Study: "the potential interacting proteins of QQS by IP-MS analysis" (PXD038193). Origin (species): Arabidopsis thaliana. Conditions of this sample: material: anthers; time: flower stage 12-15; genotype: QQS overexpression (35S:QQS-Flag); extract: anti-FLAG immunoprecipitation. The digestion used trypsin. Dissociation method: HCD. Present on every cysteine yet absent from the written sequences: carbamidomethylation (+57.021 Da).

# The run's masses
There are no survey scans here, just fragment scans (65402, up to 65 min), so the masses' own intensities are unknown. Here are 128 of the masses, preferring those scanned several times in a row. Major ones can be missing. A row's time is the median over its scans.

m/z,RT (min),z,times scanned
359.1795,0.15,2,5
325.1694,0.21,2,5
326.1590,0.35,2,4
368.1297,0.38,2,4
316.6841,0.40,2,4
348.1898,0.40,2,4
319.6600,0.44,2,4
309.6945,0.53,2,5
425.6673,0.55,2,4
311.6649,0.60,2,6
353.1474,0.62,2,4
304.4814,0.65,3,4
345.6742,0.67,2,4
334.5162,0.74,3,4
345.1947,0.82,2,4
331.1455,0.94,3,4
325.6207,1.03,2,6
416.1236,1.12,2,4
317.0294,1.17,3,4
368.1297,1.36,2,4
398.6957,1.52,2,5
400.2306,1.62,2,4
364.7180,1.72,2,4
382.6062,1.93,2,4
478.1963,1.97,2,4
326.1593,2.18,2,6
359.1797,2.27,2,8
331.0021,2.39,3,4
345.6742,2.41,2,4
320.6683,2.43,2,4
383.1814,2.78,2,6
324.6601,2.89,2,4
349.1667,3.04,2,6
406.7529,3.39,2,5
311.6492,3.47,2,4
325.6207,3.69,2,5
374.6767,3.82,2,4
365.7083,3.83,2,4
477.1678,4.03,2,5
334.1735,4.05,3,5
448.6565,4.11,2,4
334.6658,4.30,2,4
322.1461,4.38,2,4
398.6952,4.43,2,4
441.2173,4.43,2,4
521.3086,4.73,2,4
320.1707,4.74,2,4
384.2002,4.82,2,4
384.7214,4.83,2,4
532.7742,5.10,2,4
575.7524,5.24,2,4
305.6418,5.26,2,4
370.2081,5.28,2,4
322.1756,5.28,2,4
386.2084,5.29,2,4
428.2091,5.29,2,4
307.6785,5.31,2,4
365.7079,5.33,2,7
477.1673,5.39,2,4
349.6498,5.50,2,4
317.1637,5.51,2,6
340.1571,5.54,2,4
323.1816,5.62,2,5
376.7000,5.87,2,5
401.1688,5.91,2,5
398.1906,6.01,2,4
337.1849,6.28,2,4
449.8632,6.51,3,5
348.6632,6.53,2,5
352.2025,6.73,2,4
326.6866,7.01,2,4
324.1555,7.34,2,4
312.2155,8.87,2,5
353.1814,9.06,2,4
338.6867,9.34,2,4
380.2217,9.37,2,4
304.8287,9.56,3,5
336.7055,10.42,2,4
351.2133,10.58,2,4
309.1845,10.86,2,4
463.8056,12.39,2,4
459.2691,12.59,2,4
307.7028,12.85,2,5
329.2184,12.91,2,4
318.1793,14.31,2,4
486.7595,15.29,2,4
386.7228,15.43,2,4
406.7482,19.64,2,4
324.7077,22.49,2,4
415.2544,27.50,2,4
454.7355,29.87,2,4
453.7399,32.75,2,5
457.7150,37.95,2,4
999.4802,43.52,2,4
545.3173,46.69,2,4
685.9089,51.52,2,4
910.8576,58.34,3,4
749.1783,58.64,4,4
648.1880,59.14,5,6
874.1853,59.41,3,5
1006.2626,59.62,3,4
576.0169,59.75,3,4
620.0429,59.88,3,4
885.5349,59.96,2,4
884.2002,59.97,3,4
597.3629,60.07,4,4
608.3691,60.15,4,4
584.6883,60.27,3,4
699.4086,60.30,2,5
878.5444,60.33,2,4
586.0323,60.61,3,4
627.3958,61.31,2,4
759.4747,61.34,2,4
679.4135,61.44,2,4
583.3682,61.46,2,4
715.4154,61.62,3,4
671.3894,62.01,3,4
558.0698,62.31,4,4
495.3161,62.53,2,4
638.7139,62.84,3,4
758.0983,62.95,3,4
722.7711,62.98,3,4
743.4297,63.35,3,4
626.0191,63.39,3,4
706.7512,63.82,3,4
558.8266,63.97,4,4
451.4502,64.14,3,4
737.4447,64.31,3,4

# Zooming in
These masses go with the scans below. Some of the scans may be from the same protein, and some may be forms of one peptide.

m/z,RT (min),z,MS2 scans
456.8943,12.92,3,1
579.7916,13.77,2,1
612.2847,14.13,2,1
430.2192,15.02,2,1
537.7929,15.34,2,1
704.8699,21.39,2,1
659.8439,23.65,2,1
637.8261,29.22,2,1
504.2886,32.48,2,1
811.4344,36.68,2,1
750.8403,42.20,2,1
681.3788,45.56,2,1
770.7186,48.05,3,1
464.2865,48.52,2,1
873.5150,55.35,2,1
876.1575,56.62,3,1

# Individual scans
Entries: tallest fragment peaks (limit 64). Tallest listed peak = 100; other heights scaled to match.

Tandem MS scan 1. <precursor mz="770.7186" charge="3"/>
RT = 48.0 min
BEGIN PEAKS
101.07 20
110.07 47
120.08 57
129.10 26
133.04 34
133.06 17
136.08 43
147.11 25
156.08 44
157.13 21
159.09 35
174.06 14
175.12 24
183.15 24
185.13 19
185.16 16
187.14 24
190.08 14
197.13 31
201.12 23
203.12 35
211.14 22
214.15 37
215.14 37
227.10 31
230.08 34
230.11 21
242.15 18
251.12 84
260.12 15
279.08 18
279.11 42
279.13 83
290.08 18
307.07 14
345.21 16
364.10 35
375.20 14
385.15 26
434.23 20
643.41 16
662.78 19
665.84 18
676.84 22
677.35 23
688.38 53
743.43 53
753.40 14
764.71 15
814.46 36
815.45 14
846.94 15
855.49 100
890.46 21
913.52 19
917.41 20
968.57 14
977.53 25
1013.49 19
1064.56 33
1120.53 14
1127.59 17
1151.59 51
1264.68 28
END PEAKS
Matched peaks:
y7 855.49
imm H 110.07
a2 214.15
imm C(cam) 133.04
b3-NH3 385.15
y1 175.12
y16++ 890.46
a1 101.07
b12-H2O++ 662.78
b2 242.15
y5 643.41
precursor-H2O+++ 764.71
y8 968.57
Top hit: QLCEANSVSESHIPDILLER [0.90]
From: SUMO-activating enzyme subunit 1A (SAE1A, Q8VY78)

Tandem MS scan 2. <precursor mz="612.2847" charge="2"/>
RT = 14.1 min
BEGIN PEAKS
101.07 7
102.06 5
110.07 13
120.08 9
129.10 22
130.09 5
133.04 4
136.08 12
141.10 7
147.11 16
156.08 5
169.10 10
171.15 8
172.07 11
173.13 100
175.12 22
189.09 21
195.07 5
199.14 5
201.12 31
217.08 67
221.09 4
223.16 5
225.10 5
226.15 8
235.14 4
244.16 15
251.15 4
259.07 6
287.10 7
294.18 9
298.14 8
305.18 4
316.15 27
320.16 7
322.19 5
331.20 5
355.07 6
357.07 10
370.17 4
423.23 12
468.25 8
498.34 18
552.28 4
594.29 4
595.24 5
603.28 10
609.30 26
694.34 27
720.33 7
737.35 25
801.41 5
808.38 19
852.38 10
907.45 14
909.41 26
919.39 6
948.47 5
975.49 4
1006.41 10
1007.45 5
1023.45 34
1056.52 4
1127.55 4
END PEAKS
Matched peaks:
a2 173.13
y9 1023.45
b2 201.12
y5 609.30
y8 909.41
y6 737.35
y1 175.12
y3 423.23
int(NG) 172.07
y7 852.38
y9-NH3 1006.41
precursor-H2O++ 603.28
imm F 120.08
b3-NH3 298.14
int(NGD) 287.10
y6-NH3 720.33
imm Q 101.07
imm E 102.06
y2 322.19
y4 552.28
Top hit: SLNGDQGETFR [0.99]
From: Ran-binding protein M homolog (RANBPM, F4HYD7)

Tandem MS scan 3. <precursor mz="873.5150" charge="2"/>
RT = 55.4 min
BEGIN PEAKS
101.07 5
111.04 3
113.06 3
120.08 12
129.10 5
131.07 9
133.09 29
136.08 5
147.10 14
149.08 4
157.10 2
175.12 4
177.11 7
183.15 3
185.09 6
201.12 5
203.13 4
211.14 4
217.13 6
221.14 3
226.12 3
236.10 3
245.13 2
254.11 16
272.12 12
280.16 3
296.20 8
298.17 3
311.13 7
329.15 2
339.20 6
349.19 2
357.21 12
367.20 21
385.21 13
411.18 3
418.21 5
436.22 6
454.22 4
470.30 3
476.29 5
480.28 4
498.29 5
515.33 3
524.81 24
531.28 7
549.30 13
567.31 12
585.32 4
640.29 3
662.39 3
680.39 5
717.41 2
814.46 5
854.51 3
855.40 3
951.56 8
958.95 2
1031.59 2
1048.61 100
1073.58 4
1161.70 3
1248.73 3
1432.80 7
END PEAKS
Matched peaks:
y9 1048.61
y9++ 524.81
int(PSS-H2O) 254.11
int(SIPS) 385.21
b6-H2O 567.31
int(PSS) 272.12
y8 951.56
b3-H2O 296.20
y13 1432.80
int(PS) 185.09
b5 498.29
y8++ 476.29
b7-H2O 680.39
b2 201.12
b6 585.32
b5-H2O 480.28
int(IP) 211.14
y1 175.12
y10 1161.70
y7 854.51
int(SIP-H2O) 280.16
int(IP-CO) 183.15
y11 1248.73
a5 470.30
y4 515.33
int(SIP) 298.17
y9-NH3 1031.59
int(PS-CO) 157.10
Top hit: LSIPSSIPPPLENLLR [0.99]
From: Protein KINASE OF THE OUTER CHLOROPLAST MEMBRANE 1 (KOC1, Q8RWX4)

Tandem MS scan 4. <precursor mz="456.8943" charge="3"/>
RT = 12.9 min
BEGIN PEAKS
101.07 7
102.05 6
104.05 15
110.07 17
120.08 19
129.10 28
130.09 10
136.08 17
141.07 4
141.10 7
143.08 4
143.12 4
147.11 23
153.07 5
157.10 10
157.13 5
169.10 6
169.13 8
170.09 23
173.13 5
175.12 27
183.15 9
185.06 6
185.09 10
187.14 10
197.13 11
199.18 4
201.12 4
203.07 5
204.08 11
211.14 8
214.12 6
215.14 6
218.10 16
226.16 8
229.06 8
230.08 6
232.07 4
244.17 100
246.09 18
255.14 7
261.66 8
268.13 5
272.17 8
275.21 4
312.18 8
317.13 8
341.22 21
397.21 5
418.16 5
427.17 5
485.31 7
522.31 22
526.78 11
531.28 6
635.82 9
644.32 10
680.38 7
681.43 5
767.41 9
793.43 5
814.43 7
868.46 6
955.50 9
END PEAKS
Matched peaks:
y1 175.12
y4 522.31
b2 246.09
imm H 110.07
a2 218.10
imm M 104.05
y10++ 526.78
y9 955.50
y7 767.41
b2-NH3 229.06
b3 317.13
y2 312.18
y4++ 261.66
y6 680.38
y8 868.46
Top hit: NMAPSTSGTPIHR [0.99]
From: Pantothenate kinase 2 (PANK2, Q8L5Y9)

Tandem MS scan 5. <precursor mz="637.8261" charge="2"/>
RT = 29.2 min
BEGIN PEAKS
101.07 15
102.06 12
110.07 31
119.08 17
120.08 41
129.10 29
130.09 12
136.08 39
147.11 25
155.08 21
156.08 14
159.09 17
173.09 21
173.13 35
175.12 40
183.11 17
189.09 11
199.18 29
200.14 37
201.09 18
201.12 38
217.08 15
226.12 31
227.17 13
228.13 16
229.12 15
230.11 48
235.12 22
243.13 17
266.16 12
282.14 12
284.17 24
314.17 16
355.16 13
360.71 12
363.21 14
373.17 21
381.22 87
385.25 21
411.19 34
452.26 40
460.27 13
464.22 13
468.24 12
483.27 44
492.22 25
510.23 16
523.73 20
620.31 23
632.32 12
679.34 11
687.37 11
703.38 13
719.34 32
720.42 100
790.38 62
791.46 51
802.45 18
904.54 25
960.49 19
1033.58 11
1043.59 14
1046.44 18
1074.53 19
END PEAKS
Matched peaks:
y7 790.38
y1 175.12
b2 201.12
a2 173.13
y6 719.34
y9 960.49
y10 1074.53
b2-H2O 183.11
imm W 159.09
y3 460.27
b4-NH3 355.16
y5 632.32
b5-NH3 468.24
Top hit: VTNGLASGDWVR [0.99]
From: Protein KINASE OF THE OUTER CHLOROPLAST MEMBRANE 1 (KOC1, Q8RWX4)

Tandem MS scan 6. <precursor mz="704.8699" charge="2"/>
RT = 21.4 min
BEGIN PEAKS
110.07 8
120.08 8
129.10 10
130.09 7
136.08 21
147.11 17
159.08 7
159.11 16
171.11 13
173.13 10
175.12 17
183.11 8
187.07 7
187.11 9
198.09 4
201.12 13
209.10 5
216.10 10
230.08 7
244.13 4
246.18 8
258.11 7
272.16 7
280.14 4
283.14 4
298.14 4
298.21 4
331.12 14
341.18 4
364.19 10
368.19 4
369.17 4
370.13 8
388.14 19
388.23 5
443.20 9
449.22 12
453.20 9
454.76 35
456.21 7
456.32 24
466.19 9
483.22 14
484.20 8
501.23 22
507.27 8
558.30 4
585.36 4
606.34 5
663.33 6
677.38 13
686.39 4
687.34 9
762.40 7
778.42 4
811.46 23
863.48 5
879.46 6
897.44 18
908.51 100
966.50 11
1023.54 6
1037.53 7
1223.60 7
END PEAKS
Matched peaks:
y8 908.51
y8++ 454.76
y4 456.32
y7 811.46
b5 501.23
int(GTND) 388.14
y1 147.11
b5-H2O 483.22
int(TND) 331.12
b2 171.11
y1-H2O 129.10
int(TN) 216.10
int(PPEE) 453.20
y2 246.18
b5-NH3 484.20
int(ND) 230.08
int(GT) 159.08
y1-NH3 130.09
b3 272.16
int(PPEEPI) 663.33
y9 1023.54
int(TN-H2O) 198.09
y5 585.36
b4-NH3 369.17
b4-H2O 368.19
Top hit: IGTNDPPEEPIVK [0.99]
From: Enhancer of mRNA-decapping protein 4 (VCS, Q9LTT8)

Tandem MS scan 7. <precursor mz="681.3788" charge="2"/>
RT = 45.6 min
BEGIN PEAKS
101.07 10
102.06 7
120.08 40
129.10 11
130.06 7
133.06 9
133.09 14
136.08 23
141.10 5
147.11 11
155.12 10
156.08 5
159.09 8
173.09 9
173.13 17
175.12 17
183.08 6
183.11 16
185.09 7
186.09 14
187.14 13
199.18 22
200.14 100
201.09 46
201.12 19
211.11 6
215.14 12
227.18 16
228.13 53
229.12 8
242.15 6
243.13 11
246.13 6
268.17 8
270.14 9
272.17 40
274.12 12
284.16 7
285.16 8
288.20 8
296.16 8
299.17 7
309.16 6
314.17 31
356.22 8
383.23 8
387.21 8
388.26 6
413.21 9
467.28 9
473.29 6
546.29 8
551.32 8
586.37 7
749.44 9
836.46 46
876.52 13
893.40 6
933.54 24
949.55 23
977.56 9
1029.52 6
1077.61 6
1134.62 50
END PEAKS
Matched peaks:
a2 200.14
b2 228.13
y10 1134.62
y7 836.46
y8 949.55
imm Y 136.08
y1 175.12
imm Q 101.07
y6 749.44
b4 413.21
b3 285.16
y2 288.20
y5 586.37
int(IGQ) 299.17
y4 473.29
y9 1077.61
b2-NH3 211.11
Top hit: NIGQISYLNALR [0.99]
From: Pantothenate kinase 2 (PANK2, Q8L5Y9)

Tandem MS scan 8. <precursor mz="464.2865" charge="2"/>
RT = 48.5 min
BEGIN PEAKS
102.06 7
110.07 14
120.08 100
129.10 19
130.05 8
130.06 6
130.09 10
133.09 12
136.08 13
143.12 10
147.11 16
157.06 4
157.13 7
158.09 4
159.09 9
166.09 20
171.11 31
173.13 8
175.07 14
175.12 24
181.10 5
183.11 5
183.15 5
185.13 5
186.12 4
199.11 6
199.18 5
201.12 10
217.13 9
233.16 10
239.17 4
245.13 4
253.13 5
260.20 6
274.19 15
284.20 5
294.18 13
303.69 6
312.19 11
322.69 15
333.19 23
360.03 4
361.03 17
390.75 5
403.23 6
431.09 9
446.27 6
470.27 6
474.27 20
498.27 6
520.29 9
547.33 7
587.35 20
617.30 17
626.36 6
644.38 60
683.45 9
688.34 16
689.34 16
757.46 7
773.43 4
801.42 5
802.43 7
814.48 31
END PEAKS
Matched peaks:
y5 644.38
b2 171.11
y7 814.48
y2 333.19
y1-H2O 129.10
y1 147.11
y5++ 322.69
int(LPT-H2O) 294.18
int(LPT) 312.19
a2 143.12
y1-NH3 130.09
imm W 159.09
y6 757.46
y4 547.33
y3 446.27
y5-H2O 626.36
int(PTLW) 498.27
b3 284.20
Top hit: IGLPTLWK [0.99]
From: Protein KINASE OF THE OUTER CHLOROPLAST MEMBRANE 1 (KOC1, Q8RWX4)

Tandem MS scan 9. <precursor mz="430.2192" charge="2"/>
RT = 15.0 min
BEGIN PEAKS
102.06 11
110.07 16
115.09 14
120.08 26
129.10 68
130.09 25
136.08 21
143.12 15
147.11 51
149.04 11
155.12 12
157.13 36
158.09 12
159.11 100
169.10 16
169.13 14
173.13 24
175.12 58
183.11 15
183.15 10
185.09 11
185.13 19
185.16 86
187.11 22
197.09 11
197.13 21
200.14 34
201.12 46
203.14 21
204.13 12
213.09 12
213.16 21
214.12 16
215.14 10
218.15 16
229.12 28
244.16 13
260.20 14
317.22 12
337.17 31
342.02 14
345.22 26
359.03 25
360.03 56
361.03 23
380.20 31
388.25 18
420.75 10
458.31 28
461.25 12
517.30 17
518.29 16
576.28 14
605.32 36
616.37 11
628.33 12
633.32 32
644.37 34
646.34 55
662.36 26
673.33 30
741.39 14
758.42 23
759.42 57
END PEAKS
Matched peaks:
a2 159.11
y1-H2O 129.10
y1 147.11
y5++ 337.17
y5 673.33
y1-NH3 130.09
b2 187.11
b2-H2O 169.10
y4 576.28
y3 461.25
Top hit: SVPDWQK [0.90]
From: Copper-transporting ATPase PAA1, chloroplastic (PAA1, Q9SZC9)

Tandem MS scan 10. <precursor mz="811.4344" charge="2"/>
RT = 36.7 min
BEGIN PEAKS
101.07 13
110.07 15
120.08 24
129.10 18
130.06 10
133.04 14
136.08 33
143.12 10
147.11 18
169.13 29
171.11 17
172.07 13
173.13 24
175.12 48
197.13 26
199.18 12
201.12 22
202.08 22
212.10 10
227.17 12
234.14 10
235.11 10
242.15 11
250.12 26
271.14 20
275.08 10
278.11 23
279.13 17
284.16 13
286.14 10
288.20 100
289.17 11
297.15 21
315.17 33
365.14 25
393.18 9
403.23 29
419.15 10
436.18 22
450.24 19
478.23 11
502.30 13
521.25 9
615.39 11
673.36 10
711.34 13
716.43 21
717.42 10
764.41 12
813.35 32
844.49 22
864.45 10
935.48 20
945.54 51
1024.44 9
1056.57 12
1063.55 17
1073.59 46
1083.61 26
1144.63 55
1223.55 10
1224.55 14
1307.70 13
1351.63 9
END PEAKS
Matched peaks:
y2 288.20
y10 1144.63
y8 945.54
y1 175.12
y9 1073.59
b3 315.17
imm Y 136.08
y3 403.23
int(NY-CO) 250.12
int(SNY) 365.14
a2 173.13
int(NY) 278.11
b2 201.12
int(SN) 202.08
y7 844.49
int(SNYA) 436.18
y6 716.43
b3-H2O 297.15
a4 450.24
imm Q 101.07
y4 502.30
y11 1307.70
y9-NH3 1056.57
b4 478.23
int(YA) 235.11
Top hit: ISNYAQTQTLVDLR [0.99]
From: Cytochrome P450 71B31 (CYP71B31, Q9SCN2)

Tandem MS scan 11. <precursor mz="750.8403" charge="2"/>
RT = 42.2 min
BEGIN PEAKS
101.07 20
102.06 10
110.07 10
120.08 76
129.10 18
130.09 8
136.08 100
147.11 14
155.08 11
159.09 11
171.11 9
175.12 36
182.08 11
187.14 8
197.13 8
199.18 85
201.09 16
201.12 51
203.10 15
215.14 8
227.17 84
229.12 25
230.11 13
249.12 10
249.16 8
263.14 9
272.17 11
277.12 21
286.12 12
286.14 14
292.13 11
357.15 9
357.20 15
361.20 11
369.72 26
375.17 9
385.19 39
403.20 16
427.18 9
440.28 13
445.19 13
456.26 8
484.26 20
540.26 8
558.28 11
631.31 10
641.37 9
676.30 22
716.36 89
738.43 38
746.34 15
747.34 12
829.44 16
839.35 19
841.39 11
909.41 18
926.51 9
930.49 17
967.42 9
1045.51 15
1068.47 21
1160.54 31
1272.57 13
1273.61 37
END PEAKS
Matched peaks:
imm Y 136.08
imm F 120.08
a2 201.12
y1 175.12
b2 229.12
y5 676.30
y8 1068.47
imm Q 101.07
y6 839.35
b3 286.14
y10 1272.57
imm W 159.09
y2 361.20
imm E 102.06
y7 967.42
Top hit: DIGFTQYGEEWR [0.99]
From: Cytochrome P450 71B31 (CYP71B31, Q9SCN2)

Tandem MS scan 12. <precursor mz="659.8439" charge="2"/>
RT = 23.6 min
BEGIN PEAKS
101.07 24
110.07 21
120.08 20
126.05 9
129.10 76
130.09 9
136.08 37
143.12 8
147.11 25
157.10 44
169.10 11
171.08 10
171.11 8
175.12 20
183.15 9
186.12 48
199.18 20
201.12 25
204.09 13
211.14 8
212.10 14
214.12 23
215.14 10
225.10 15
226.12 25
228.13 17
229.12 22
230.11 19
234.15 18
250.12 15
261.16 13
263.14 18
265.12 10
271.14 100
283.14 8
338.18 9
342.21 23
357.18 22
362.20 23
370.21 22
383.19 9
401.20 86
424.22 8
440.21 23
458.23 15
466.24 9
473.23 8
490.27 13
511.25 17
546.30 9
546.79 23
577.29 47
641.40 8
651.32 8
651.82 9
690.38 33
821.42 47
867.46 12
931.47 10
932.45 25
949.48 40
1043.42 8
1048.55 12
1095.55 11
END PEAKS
Matched peaks:
b3 271.14
a2 129.10
int(VN-CO) 186.12
y6 577.29
y8 821.42
b2 157.10
y9 949.48
y7 690.38
y1 147.11
y9-NH3 932.45
int(IS) 201.12
imm Q 101.07
int(VN) 214.12
a4 342.21
y4 362.20
b4 370.21
y2 234.15
int(VQ) 228.13
y10 1048.55
y9-H2O 931.47
y1-NH3 130.09
y9-H2O++ 466.24
Top hit: GVNVQMISQGASK [0.99]
From: Aspartokinase 2, chloroplastic (AK2, O23653) (or a close relative)

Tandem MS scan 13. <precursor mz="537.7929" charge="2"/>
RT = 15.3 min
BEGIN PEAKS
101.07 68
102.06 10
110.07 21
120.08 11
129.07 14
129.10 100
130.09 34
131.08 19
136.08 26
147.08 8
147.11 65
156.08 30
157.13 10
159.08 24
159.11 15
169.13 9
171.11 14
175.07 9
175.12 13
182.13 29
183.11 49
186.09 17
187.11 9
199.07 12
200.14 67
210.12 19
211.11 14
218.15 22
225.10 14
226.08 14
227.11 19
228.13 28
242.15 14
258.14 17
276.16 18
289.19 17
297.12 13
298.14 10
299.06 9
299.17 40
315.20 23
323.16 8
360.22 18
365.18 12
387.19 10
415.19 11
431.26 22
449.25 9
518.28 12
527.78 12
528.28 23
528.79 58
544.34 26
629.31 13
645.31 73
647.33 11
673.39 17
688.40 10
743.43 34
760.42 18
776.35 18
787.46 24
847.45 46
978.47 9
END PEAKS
Matched peaks:
y1-H2O 129.10
a1 101.07
a2 200.14
y1 147.11
precursor-H2O++ 528.79
y9 847.45
y1-NH3 130.09
b2 228.13
y6 544.34
y5 431.26
y2 218.15
b2-H2O 210.12
y8 760.42
y4 360.22
y3 289.19
y7 673.39
b2-NH3 211.11
b3-NH3 298.14
imm E 102.06
Top hit: QVSSELAAAAK [0.99]
From: Pantothenate kinase 2 (PANK2, Q8L5Y9)

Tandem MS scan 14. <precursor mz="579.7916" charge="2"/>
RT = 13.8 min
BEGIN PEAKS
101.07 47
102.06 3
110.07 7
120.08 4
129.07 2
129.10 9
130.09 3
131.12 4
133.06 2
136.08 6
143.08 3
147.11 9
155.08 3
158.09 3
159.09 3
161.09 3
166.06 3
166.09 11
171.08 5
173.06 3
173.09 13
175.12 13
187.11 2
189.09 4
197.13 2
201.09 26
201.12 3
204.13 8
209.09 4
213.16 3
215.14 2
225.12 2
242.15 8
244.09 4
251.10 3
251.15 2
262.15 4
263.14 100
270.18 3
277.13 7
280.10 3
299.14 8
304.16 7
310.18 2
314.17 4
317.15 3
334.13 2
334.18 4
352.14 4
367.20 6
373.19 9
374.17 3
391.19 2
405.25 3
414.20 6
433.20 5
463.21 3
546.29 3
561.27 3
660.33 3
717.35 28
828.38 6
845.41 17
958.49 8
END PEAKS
Matched peaks:
imm Q 101.07
y6 717.35
b2 201.09
y7 845.41
a2 173.09
y1 175.12
y8 958.49
y2 304.16
y7-NH3 828.38
y7-H2O++ 414.20
y3 433.20
b3 314.17
imm E 102.06
y4 546.29
y1-NH3 158.09
y5 660.33
Top hit: AEIQGNLEER [0.99]
From: Pantothenate kinase 2 (PANK2, Q8L5Y9)

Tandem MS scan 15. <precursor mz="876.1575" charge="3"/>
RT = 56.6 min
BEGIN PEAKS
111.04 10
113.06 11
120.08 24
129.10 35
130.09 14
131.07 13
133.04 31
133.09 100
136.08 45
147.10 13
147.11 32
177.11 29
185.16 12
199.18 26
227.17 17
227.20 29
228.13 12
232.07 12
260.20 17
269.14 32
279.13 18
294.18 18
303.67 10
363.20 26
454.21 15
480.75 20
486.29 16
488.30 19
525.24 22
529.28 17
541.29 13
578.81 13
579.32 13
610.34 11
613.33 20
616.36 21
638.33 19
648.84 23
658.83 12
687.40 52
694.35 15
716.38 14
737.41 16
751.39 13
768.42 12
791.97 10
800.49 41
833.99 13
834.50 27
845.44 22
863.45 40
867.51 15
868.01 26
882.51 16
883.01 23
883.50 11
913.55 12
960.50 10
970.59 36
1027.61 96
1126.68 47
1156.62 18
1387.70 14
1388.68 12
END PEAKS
Matched peaks:
y10 1027.61
y6 687.40
y11 1126.68
y7 800.49
b8 863.45
y9 970.59
y1-H2O 129.10
y1 147.11
imm C(cam) 133.04
a2 199.18
imm F 120.08
y17++ 13C 883.01
b8-H2O 845.44
int(PPVCA) 525.24
y5 616.36
y4 488.30
int(PPVCAI) 638.33
b11 1156.62
int(PPV) 294.18
b2 227.17
y2 260.20
y17++ 882.51
b5 486.29
int(PPVC) 454.21
b13 1387.70
y1-NH3 130.09
b7 716.38
int(CA) 232.07
int(GGI) 228.13
b9 960.50
Top hit: LITGTTEFPPVCAIVGGILAQEVIK [0.99]
From: SUMO-activating enzyme subunit 1A (SAE1A, Q8VY78)

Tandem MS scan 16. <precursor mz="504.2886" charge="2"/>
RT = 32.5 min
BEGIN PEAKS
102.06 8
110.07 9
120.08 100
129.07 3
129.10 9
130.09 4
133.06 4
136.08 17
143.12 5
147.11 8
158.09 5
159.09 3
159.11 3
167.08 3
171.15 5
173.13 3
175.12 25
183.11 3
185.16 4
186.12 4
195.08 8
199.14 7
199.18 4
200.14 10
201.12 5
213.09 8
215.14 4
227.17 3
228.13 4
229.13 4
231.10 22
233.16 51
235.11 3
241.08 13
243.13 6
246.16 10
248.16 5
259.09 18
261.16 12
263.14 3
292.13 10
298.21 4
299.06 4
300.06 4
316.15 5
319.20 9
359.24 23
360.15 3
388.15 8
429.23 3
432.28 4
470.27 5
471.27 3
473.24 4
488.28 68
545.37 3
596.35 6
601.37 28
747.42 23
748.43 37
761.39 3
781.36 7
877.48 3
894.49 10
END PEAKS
Matched peaks:
imm F 120.08
a2 233.16
y7 747.42
b2 261.16
y8 894.49
y1-H2O 129.10
y3 319.20
y1 147.11
int(SDI) 316.15
y2 248.16
int(IIA) 298.21
y1-NH3 130.09
y4 432.28
int(SDII) 429.23
Top hit: IFSDIIATK [0.90]
From: GDSL esterase/lipase At2g24560 (At2g24560, Q9SJA9) (or a close relative)

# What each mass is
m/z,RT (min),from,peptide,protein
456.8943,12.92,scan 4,NMAPSTSGTPIHR,PANK2
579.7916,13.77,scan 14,AEIQGNLEER,PANK2
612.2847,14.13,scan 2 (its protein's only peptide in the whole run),SLNGDQGETFR,RANBPM (rests on one peptide)
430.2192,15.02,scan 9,SVPDWQK,PAA1
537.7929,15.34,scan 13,QVSSELAAAAK,PANK2
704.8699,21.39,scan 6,IGTNDPPEEPIVK,VCS
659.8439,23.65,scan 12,GVNVQMISQGASK,AK2 (or a close relative)
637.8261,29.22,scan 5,VTNGLASGDWVR,KOC1
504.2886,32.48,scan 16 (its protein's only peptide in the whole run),IFSDIIATK,At2g24560 (or a close relative) (rests on one peptide)
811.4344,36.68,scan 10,ISNYAQTQTLVDLR,CYP71B31
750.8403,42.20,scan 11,DIGFTQYGEEWR,CYP71B31
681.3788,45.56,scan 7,NIGQISYLNALR,PANK2
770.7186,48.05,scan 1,QLCEANSVSESHIPDILLER,SAE1A
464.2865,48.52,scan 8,IGLPTLWK,KOC1
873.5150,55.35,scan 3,LSIPSSIPPPLENLLR,KOC1
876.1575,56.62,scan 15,LITGTTEFPPVCAIVGGILAQEVIK,SAE1A

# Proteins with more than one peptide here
- Scans 1 and 15: 2 peptides of SUMO-activating enzyme subunit 1A (SAE1A, Q8VY78). These scans cover residues 245-289 of its 322 residues.
- Scans 3, 5 and 8: 3 peptides of Protein KINASE OF THE OUTER CHLOROPLAST MEMBRANE 1 (KOC1, Q8RWX4). These scans cover residues 268-283, 404-415 and 444-451 of its 611 residues.
- Scans 4, 7, 13 and 14: 4 peptides of Pantothenate kinase 2 (PANK2, Q8L5Y9). These scans cover residues 31-43, 55-64, 358-369 and 833-843 of its 901 residues.
- Scans 10 and 11: 2 peptides of Cytochrome P450 71B31 (CYP71B31, Q9SCN2). These scans cover residues 110-121 and 155-168 of its 498 residues.